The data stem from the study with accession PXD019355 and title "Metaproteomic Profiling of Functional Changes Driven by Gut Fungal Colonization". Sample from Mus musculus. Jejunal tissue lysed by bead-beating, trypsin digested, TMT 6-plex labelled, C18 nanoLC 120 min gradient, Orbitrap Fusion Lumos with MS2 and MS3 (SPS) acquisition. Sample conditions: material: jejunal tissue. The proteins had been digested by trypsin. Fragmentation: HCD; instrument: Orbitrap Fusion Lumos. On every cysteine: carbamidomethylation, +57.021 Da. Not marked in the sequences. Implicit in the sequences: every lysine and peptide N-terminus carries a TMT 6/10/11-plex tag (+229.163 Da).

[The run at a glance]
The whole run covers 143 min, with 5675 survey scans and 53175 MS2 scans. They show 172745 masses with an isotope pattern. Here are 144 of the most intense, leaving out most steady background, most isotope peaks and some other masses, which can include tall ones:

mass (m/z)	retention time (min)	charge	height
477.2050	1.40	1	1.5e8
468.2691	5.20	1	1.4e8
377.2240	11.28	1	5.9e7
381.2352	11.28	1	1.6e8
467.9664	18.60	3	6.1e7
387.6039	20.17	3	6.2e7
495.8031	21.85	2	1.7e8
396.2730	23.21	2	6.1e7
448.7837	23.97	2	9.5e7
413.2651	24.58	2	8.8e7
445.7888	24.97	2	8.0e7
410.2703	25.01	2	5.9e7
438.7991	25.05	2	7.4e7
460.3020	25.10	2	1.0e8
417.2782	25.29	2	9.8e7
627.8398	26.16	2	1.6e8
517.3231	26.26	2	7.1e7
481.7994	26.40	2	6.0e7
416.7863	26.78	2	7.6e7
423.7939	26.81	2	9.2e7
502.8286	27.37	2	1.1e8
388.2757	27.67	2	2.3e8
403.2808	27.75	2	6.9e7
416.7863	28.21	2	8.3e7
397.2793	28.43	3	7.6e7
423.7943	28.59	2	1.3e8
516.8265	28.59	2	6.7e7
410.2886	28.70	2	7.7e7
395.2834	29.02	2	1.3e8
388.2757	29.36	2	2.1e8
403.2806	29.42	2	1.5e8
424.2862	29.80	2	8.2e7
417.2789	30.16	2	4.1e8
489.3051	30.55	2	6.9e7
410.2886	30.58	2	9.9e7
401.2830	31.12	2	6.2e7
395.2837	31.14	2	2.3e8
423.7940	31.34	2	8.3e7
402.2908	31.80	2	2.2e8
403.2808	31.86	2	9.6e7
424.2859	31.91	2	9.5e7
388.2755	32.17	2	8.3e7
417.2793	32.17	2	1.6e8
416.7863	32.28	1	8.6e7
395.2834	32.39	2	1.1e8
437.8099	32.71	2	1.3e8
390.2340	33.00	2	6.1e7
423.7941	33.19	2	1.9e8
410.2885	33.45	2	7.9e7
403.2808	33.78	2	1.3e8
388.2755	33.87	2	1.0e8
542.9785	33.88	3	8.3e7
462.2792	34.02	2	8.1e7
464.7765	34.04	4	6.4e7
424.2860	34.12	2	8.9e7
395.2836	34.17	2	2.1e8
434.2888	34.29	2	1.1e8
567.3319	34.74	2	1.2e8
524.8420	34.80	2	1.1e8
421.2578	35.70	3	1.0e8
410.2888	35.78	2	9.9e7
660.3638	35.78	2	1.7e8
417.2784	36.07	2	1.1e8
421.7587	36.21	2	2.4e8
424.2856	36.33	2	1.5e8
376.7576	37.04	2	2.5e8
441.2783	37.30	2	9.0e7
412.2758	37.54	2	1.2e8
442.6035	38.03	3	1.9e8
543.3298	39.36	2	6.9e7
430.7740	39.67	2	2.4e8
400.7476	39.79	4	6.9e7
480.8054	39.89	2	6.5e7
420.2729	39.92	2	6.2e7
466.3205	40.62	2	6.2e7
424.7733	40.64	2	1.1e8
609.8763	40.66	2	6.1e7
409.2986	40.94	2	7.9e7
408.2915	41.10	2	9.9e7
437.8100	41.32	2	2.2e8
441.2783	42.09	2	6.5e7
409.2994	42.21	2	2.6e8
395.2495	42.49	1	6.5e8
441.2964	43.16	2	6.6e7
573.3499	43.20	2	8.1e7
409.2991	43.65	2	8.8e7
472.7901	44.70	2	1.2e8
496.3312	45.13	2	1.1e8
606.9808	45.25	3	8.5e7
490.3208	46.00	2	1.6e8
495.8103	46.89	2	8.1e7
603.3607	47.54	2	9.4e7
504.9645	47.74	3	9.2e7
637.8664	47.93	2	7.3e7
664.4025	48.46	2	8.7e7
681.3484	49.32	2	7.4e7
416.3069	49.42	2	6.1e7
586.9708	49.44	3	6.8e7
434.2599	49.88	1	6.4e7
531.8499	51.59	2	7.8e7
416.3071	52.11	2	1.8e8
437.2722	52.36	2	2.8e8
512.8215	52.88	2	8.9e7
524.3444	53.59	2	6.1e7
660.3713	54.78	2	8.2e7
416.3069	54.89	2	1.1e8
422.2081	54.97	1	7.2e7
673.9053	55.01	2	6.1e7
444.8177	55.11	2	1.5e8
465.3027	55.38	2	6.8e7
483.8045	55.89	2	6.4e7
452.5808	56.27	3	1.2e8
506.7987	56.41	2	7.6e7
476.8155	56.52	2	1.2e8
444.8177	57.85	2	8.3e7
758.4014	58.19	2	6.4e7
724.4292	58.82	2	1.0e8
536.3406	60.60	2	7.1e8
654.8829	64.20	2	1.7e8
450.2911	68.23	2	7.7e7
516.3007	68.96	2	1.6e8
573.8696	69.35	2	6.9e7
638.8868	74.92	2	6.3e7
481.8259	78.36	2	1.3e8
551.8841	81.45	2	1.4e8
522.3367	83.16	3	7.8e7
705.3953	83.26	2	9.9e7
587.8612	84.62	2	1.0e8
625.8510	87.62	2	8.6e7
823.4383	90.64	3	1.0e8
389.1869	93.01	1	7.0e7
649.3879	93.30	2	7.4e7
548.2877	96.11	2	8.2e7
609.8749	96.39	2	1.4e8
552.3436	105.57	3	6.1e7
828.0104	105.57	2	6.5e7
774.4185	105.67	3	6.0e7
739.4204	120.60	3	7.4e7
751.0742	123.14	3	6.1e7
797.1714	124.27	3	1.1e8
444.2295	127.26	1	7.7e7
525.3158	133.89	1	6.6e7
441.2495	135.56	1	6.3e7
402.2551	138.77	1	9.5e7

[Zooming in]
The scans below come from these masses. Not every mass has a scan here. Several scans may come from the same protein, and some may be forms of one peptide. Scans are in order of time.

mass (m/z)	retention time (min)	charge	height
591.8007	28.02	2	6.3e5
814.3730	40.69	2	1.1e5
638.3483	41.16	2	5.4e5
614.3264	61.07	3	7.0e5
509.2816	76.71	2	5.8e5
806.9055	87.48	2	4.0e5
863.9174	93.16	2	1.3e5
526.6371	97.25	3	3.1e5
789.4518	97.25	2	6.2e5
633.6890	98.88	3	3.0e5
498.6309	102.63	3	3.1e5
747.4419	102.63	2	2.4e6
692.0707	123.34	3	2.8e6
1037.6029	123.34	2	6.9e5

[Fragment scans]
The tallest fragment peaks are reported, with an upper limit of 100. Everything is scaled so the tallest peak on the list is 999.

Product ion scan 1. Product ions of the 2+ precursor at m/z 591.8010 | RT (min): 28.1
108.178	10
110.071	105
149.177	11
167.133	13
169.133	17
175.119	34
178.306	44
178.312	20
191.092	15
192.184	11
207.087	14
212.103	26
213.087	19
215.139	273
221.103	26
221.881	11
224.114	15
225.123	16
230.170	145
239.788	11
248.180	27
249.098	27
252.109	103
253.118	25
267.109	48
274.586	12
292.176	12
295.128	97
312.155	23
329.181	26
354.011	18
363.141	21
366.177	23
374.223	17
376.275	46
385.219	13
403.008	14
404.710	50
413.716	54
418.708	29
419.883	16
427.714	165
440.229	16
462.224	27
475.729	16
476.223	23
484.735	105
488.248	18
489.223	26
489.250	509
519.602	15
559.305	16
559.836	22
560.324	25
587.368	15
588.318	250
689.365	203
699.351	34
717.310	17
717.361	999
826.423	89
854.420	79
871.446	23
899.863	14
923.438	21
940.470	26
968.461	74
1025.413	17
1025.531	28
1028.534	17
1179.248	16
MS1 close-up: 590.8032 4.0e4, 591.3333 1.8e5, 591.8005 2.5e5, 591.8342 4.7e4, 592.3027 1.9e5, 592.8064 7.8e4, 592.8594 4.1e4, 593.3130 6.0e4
Fragment matches:
mz,ion
110.071,immonium H
212.103,int NP
215.139,y2
224.114,int HN-CO
230.170,whole tag
249.098,int EH-H2O
252.109,int HN
267.109,int EH
312.155,y3-NH3
329.181,y3
366.177,int VEH
374.223,b2
418.708,b6-H2O 2+
427.714,b6 2+
475.729,b7-H2O 2+
476.223,b7-NH3 2+
484.735,b7 2+
489.250,b3
560.324,a4
588.318,b4
689.365,a5
699.351,b5-H2O
717.361,b5
826.423,a6
854.420,b6
940.470,a7
968.461,b7
Sequences that fit:
* GSDVEHNPV | confident, 98%
Source protein: Xaa-Pro aminopeptidase 1 (Xpnpep1, Q6P1B1)

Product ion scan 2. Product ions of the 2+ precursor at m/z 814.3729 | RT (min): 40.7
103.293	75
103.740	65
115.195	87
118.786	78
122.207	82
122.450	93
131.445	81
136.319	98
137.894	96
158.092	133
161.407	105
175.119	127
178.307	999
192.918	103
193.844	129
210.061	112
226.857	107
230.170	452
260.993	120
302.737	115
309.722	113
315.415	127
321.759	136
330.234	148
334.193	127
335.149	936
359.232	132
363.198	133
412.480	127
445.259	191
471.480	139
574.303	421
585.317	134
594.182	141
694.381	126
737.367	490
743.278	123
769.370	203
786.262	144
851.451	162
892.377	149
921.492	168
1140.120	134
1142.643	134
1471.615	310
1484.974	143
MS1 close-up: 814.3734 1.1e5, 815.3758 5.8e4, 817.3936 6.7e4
Fragment matches:
mz,ion
158.092,y1-NH3
175.119,y1
230.170,whole tag
330.234,a1
335.149,y2
445.259,b2
574.303,b3
737.367,b4
921.492,b6
Sequences that fit:
* QSEYIAPCDCR | confident, 99%
Source protein: Xaa-Pro aminopeptidase 1 (Xpnpep1, Q6P1B1)

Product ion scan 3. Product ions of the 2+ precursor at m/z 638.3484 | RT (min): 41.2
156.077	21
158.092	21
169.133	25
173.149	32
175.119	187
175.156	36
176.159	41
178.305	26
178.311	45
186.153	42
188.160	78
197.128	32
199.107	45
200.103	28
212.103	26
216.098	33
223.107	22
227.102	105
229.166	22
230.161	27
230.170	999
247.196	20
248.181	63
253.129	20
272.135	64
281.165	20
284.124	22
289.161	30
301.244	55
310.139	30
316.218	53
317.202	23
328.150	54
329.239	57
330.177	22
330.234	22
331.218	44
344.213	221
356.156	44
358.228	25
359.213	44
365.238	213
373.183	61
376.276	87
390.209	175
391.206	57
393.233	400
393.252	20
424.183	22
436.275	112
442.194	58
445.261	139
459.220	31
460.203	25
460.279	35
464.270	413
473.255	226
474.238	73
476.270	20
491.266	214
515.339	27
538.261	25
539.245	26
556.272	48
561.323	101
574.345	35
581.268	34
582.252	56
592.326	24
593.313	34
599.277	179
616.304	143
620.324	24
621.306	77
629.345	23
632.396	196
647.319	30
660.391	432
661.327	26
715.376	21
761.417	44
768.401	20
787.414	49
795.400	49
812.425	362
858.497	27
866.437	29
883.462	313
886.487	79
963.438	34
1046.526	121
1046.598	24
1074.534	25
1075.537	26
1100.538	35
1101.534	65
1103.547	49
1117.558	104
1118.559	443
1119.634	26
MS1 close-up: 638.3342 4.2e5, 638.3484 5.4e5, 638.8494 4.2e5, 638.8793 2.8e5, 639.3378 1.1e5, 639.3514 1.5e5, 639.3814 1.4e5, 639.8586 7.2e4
Fragment matches:
mz,ion
158.092,y1-NH3
175.119,y1
230.170,whole tag
272.135,y2-NH3
289.161,y2
310.139,int PET-H2O
328.150,int PET
365.238,a1
373.183,y3-NH3
390.209,y3
393.233,b1
436.275,a2
442.194,int PETN
464.270,b2
561.323,b3
599.277,y5-NH3
616.304,y5
629.345,precursor-H2O 2+
632.396,a4
660.391,b4
715.376,y6
795.400,y7-NH3
812.425,y7
858.497,a6
866.437,y8-NH3
883.462,y8
886.487,b6
Sequences that fit:
* YAPVPETNR | confident, 99%
Source protein: Xaa-Pro aminopeptidase 1 (Xpnpep1, Q6P1B1)

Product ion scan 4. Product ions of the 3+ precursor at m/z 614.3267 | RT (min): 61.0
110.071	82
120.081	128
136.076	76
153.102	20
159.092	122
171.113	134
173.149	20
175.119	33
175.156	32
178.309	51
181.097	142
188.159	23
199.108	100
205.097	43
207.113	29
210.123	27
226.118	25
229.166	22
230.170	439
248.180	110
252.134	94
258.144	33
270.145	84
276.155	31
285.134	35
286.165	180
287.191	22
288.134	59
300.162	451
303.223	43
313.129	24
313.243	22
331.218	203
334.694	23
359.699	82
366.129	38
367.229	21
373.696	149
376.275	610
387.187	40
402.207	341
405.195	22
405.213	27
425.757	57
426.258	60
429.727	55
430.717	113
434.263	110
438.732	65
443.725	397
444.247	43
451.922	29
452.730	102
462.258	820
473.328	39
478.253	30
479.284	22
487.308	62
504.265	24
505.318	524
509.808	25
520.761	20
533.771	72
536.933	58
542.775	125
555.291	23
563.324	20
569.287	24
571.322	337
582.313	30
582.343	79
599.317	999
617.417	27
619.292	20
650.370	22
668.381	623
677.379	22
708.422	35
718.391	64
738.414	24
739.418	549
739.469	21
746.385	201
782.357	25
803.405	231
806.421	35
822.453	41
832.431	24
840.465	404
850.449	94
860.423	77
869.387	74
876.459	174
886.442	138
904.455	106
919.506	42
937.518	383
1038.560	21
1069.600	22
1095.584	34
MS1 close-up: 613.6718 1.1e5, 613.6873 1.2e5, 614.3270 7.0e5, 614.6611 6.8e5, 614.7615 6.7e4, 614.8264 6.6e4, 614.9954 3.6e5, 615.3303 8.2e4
Fragment matches:
mz,ion
110.071,immonium H
120.081,immonium F
136.076,immonium Y
171.113,int TP-CO
181.097,int TP-H2O
199.108,int TP
205.097,int FG
230.170,whole tag
252.134,int PTA-H2O
270.145,int PTA
285.134,int HF
300.162,b3 2+
303.223,a1
331.218,b1
334.694,y3 2+
373.696,b4 2+
376.275,y1
402.207,b5 2+
434.263,a2
443.725,b6-H2O 2+
444.247,b2-H2O
452.730,b6 2+
462.258,b2
487.308,y2-H2O
505.318,y2
542.775,b8-H2O 2+
571.322,a3
599.317,b3
650.370,y3-H2O
668.381,y3
718.391,a4
739.418,y4
746.385,b4
803.405,b5
822.453,y5-H2O
840.465,y5
876.459,a6
886.442,b6-H2O
904.455,b6
919.506,y6-H2O
937.518,y6
1038.560,y7
1095.584,y8
Sequences that fit:
* TMHFGTPTAYEK | confident, 99%
Source protein: Xaa-Pro aminopeptidase 1 (Xpnpep1, Q6P1B1)

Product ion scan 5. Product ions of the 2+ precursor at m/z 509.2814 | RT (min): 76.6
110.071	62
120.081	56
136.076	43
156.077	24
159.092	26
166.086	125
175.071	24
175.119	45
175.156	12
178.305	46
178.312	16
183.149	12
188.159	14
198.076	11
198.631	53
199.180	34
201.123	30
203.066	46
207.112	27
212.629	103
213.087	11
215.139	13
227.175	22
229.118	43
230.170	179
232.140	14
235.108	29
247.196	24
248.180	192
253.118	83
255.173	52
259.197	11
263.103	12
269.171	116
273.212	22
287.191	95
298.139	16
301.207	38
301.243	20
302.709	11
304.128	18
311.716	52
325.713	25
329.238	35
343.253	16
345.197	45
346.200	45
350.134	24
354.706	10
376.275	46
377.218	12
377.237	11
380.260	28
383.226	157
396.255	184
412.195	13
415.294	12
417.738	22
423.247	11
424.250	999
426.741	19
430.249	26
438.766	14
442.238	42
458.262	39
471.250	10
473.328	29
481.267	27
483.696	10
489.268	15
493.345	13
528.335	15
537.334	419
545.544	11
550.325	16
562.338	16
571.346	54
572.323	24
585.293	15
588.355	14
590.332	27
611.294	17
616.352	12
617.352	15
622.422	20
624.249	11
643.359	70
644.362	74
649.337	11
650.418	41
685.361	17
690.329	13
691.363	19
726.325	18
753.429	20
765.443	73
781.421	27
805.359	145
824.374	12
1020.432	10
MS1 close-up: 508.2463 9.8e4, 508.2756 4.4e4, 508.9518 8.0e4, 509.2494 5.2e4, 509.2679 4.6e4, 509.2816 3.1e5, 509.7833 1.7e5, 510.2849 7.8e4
Fragment matches:
mz,ion
110.071,immonium H
120.081,immonium F
166.086,y1
175.071,int DS-CO
199.180,int LL-CO
201.123,int LD-CO
203.066,int DS
227.175,int LL
229.118,int LD
230.170,whole tag
235.108,y2-H2O
253.118,y2
259.197,a1
287.191,b1
325.713,b4 2+
350.134,y3-H2O
383.226,b5 2+
396.255,a2
417.738,b6-H2O 2+
424.250,b2
426.741,b6 2+
537.334,b3
622.422,a4
650.418,b4
765.443,b5
Sequences that fit:
* GHLLDSF | fairly confident, 95%
Source protein: Xaa-Pro aminopeptidase 1 (Xpnpep1, Q6P1B1)

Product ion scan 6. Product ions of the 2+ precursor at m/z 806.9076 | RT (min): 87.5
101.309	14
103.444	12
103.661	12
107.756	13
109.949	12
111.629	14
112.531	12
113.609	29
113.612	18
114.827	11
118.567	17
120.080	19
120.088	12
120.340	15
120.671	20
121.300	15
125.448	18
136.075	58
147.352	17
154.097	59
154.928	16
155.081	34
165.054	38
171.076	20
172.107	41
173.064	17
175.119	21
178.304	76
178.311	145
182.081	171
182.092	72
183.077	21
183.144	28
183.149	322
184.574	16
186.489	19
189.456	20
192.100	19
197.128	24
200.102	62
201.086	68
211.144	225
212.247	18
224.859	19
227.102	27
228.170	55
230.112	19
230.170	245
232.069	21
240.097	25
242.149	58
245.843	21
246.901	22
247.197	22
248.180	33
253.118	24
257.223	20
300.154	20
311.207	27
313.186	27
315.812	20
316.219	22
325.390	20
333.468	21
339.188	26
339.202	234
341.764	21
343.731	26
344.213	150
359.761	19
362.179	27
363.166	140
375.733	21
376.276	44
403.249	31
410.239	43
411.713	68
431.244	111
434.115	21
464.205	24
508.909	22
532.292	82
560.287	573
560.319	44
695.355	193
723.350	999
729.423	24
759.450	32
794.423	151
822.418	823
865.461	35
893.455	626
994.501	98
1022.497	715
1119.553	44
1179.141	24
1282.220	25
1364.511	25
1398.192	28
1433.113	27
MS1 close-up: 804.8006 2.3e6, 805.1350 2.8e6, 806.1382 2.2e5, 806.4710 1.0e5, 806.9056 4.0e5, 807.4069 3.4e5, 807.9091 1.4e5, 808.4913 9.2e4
Fragment matches:
mz,ion
136.075,immonium Y
172.107,int QA-CO
182.081,y1
183.077,int AE-H2O
183.149,int PI-CO
200.102,int QA
201.086,int AE
211.144,int PI
227.102,int EP
230.170,whole tag
242.149,int IQ
253.118,y2
300.154,int VAE
313.186,int IQA
316.219,a1
339.202,int PIQ
344.213,b1
363.166,y3-H2O
403.249,a2
410.239,int PIQA
431.244,b2
532.292,a3
560.287,b3
695.355,a4
723.350,b4
794.423,a5
822.418,b5
865.461,a6
893.455,b6
994.501,a7
1022.497,b7
1119.553,b8
Sequences that fit:
* NSEYVAEPIQAY | confident, 99%
Source protein: Xaa-Pro aminopeptidase 1 (Xpnpep1, Q6P1B1)

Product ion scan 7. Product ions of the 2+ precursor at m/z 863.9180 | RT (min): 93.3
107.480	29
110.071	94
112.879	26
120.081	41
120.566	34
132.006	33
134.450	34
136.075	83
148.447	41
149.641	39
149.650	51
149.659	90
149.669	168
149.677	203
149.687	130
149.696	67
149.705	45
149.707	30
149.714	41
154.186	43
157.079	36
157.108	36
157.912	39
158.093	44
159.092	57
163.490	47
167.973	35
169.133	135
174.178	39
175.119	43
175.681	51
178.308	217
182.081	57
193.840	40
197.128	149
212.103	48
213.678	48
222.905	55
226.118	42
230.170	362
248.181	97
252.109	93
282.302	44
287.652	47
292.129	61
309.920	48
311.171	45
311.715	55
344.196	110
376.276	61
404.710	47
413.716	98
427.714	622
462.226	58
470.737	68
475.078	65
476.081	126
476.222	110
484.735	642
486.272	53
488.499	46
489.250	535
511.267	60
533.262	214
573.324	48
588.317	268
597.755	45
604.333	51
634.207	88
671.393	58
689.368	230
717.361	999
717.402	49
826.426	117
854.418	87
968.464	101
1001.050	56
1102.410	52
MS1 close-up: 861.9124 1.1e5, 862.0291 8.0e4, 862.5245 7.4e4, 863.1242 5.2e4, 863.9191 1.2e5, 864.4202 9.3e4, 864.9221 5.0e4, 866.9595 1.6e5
Against scan 1, the neutral mass is about 544.23 Da heavier. Shared peaks include that scan's b3, b4, b5, b6, b6 2+, b7 and b7 2+.
Fragment matches:
mz,ion
110.071,immonium H
120.081,immonium F
136.075,immonium Y
169.133,int PV-CO
182.081,y1
197.128,int PV
212.103,int NP
230.170,whole tag
252.109,int HN
311.171,int NPV
344.196,int PVF
427.714,b6 2+
476.222,b7-NH3 2+
484.735,b7 2+
489.250,b3
533.262,b8 2+
588.317,b4
689.368,a5
717.361,b5
826.426,a6
854.418,b6
968.464,b7
Sequences that fit:
* GSDVEHNPVFFSY | fairly confident, 95%
Source protein: Xaa-Pro aminopeptidase 1 (Xpnpep1, Q6P1B1)

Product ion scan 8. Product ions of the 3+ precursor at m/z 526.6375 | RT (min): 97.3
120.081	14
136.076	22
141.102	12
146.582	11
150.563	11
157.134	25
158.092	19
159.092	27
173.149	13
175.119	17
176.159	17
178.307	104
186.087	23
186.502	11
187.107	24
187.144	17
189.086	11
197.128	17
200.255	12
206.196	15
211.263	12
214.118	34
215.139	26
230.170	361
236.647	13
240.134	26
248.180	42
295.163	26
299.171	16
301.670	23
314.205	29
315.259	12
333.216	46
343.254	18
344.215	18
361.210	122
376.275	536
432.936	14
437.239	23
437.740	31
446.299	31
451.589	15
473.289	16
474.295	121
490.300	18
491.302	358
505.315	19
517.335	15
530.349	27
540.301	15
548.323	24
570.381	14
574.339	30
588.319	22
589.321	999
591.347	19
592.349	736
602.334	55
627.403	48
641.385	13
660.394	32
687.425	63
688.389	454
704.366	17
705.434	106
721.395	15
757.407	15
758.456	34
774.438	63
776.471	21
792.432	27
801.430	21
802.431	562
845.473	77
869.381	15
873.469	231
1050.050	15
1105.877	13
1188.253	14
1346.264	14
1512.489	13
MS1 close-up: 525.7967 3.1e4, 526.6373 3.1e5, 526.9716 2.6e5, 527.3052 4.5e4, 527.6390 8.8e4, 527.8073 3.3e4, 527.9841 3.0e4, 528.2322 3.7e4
Fragment matches:
mz,ion
158.092,int NA-CO
186.087,int NA
187.144,int LT-CO
197.128,int LT-H2O
214.118,int VN
215.139,int LT
230.170,whole tag
299.171,int NAL
333.216,a1
344.215,y4-H2O 2+
361.210,b1
376.275,y1
446.299,a2
473.289,y2-H2O
474.295,b2
491.302,y2
574.339,y3-H2O
589.321,b3
592.349,y3
660.394,a4
687.425,y4-H2O
688.389,b4
705.434,y4
758.456,y5-H2O
774.438,a5
776.471,y5
802.431,b5
845.473,a6
873.469,b6
Sequences that fit:
* MIDVNALTDK | confident, 99%
Source protein: Xaa-Pro aminopeptidase 1 (Xpnpep1, Q6P1B1)

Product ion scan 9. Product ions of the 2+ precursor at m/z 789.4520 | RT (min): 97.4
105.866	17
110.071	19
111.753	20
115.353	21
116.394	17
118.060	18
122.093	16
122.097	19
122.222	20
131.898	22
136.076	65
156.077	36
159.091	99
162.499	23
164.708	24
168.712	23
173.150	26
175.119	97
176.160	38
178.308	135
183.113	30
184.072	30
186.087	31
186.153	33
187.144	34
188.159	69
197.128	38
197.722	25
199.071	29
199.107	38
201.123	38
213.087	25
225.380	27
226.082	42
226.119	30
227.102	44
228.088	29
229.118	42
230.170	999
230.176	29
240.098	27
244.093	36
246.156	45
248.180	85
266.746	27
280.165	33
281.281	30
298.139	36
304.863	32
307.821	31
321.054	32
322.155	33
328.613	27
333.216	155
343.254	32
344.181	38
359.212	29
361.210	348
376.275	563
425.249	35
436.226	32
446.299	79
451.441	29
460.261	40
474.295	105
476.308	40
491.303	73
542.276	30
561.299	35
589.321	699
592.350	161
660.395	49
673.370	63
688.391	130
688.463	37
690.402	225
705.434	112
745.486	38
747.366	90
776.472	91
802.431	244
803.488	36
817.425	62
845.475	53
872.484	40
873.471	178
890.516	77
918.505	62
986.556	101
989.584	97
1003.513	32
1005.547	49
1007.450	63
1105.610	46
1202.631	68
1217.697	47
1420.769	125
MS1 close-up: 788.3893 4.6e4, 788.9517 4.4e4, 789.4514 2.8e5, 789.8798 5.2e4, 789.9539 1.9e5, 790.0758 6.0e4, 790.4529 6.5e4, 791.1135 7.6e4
Same neutral mass as scan 8, at another charge and at about the same time. Shared peaks include that scan's b4, b5, b6, y1, y2, y3, y4 and y5.
Fragment matches:
mz,ion
186.087,int NA
201.123,int ID-CO
229.118,int ID
230.170,whole tag
333.216,a1
361.210,b1
376.275,y1
446.299,a2
474.295,b2
491.303,y2
589.321,b3
592.350,y3
660.395,a4
688.391,b4
705.434,y4
776.472,y5
802.431,b5
845.475,a6
873.471,b6
890.516,y6
986.556,b7
989.584,y7
1202.631,b9
1217.697,y9
Sequences that fit:
* MIDVNALTDK | confident, 99%
Source protein: Xaa-Pro aminopeptidase 1 (Xpnpep1, Q6P1B1)

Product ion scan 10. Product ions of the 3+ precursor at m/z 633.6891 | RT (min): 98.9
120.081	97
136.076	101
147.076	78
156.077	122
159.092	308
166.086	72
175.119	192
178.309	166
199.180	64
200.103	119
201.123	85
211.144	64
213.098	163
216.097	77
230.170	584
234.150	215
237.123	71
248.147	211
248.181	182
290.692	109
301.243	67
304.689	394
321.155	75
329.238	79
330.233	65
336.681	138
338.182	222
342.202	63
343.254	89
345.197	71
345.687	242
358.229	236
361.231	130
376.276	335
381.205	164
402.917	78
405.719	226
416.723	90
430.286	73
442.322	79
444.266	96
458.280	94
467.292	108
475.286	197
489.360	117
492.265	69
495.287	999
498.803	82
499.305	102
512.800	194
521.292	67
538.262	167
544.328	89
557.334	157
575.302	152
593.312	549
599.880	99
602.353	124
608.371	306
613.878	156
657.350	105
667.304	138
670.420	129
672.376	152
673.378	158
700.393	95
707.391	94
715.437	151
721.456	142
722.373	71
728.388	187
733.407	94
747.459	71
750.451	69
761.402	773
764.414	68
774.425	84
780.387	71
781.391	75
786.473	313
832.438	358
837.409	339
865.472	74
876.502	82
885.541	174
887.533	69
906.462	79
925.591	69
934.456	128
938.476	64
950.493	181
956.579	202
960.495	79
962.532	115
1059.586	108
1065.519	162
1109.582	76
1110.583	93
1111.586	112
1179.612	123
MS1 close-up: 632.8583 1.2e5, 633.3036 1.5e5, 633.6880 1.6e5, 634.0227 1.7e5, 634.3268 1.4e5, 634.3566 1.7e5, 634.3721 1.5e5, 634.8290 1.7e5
Fragment matches:
mz,ion
136.076,immonium Y
175.119,y1
230.170,whole tag
248.147,b2 2+
304.689,b3 2+
321.155,y2-NH3
330.233,a1
338.182,y2
342.202,int LLD
358.229,b1
361.231,b4 2+
467.292,a2
475.286,b6 2+
495.287,b2
538.262,y4
608.371,b3
667.304,y5
721.456,b4
780.387,y6
837.409,y7
950.493,y8
1065.519,y9
Sequences that fit:
* QHLLLDLGLEAEYR | confident, 99%
Source protein: Xaa-Pro aminopeptidase 1 (Xpnpep1, Q6P1B1)

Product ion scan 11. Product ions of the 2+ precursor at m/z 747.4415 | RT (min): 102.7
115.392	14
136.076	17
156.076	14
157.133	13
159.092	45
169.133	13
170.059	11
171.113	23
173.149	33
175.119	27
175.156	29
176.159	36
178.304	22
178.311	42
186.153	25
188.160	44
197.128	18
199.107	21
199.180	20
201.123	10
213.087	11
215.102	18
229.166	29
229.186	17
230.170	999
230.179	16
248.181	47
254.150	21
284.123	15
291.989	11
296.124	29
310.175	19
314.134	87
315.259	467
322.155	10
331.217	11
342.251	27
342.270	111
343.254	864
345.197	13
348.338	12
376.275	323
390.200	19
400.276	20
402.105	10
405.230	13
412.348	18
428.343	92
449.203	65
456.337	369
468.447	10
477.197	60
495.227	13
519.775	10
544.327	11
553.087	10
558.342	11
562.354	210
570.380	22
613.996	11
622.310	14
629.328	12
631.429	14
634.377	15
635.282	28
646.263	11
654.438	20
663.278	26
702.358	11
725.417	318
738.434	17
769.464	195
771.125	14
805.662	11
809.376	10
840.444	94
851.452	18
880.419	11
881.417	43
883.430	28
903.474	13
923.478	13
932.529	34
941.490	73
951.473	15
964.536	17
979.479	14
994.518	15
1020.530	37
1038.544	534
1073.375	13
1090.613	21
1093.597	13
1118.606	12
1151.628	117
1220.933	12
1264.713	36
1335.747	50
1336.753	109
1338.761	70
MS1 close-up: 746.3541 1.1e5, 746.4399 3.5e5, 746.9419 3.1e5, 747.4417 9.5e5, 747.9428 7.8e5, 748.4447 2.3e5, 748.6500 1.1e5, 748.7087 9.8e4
Fragment matches:
mz,ion
136.076,immonium Y
159.092,immonium W
171.113,int PT-CO
199.107,int PT
230.170,whole tag
296.124,int PTD-H2O
314.134,int PTD
315.259,a1
343.254,b1
376.275,y1
428.343,a2
456.337,b2
477.197,int PTDY
519.775,y6 2+
562.354,y2
654.438,b4
663.278,int PTDYW
725.417,y3
738.434,precursor-H2O 2+
769.464,b5
840.444,y4
923.478,y5-H2O
932.529,b6
941.490,y5
1020.530,y6-H2O
1038.544,y6
1090.613,a7
1118.606,b7
1151.628,y7
Sequences that fit:
* IIPTDYWK | confident, 99%
Source protein: Xaa-Pro aminopeptidase 1 (Xpnpep1, Q6P1B1)

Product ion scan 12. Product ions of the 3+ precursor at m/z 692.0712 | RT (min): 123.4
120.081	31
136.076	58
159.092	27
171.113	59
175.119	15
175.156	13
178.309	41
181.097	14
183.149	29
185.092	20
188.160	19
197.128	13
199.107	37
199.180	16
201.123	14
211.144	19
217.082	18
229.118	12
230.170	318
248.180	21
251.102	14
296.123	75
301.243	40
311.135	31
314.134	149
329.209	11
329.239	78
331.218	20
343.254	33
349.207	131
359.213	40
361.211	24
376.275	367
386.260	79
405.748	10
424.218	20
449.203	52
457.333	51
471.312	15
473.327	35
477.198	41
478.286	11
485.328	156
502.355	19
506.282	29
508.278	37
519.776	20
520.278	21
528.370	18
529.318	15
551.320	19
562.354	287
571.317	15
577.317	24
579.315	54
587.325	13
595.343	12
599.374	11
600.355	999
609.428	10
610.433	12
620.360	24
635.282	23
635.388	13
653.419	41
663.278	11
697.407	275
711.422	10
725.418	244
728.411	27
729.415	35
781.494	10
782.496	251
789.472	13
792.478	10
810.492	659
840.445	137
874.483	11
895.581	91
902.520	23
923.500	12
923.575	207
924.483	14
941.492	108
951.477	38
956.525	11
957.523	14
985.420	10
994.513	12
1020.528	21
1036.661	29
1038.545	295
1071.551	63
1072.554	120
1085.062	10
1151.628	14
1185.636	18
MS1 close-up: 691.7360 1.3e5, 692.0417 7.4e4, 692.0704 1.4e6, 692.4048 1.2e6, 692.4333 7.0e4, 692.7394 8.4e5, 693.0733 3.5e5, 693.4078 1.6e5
Relative to scan 11, this peptide measures about 580.32 Da heavier. The peaks in common include that scan's y1, y2, y3, y4, y5, y6, y6 2+ and y7. Moved by the same mass: that scan's b1 to 923.575 (b7 here), b2 to 1036.661 (b8 here).
Fragment matches:
mz,ion
136.076,immonium Y
159.092,immonium W
171.113,int PT-CO
181.097,int PT-H2O
183.149,int PL-CO
199.107,int PT
211.144,int PL
217.082,int TD
230.170,whole tag
296.123,int PTD-H2O
301.243,a1
314.134,int PTD
329.239,b1
376.275,y1
386.260,b2
457.333,a3
477.198,int PTDY
485.328,b3
519.776,y6 2+
520.278,y6 2+ M+1
562.354,y2
600.355,b4
663.278,int PTDYW
697.407,b5
725.418,y3
729.415,y10-NH3 2+
782.496,a6
792.478,b6-H2O
810.492,b6
840.445,y4
895.581,a7
923.575,b7
941.492,y5
1020.528,y6-H2O
1036.661,b8
1038.545,y6
1151.628,y7
Sequences that fit:
* VGVDPLIIPTDYWK | confident, 99%
Source protein: Xaa-Pro aminopeptidase 1 (Xpnpep1, Q6P1B1)

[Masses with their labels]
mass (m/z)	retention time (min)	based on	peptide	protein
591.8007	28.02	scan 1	GSDVEHNPV	Xpnpep1
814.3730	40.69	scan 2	QSEYIAPCDCR	Xpnpep1
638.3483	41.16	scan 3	YAPVPETNR	Xpnpep1
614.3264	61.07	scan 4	TMHFGTPTAYEK	Xpnpep1
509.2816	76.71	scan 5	GHLLDSF	Xpnpep1
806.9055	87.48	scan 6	NSEYVAEPIQAY	Xpnpep1
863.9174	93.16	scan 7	GSDVEHNPVFFSY	Xpnpep1
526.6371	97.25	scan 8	MIDVNALTDK	Xpnpep1
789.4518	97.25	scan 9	MIDVNALTDK	Xpnpep1
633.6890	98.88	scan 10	QHLLLDLGLEAEYR	Xpnpep1
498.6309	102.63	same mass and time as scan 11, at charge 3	IIPTDYWK	Xpnpep1
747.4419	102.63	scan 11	IIPTDYWK	Xpnpep1
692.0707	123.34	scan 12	VGVDPLIIPTDYWK	Xpnpep1
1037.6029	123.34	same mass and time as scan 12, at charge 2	VGVDPLIIPTDYWK	Xpnpep1

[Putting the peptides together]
- Scans 1, 2, 3, 4, 5, 6, 7, 8, 9, 10, 11 and 12: 11 peptides of Xaa-Pro aminopeptidase 1 (Xpnpep1, Q6P1B1). These scans cover residues 19-30, 39-49, 117-130, 213-225, 249-262, 396-404, 430-441, 465-471 and 571-580 of its 623 residues.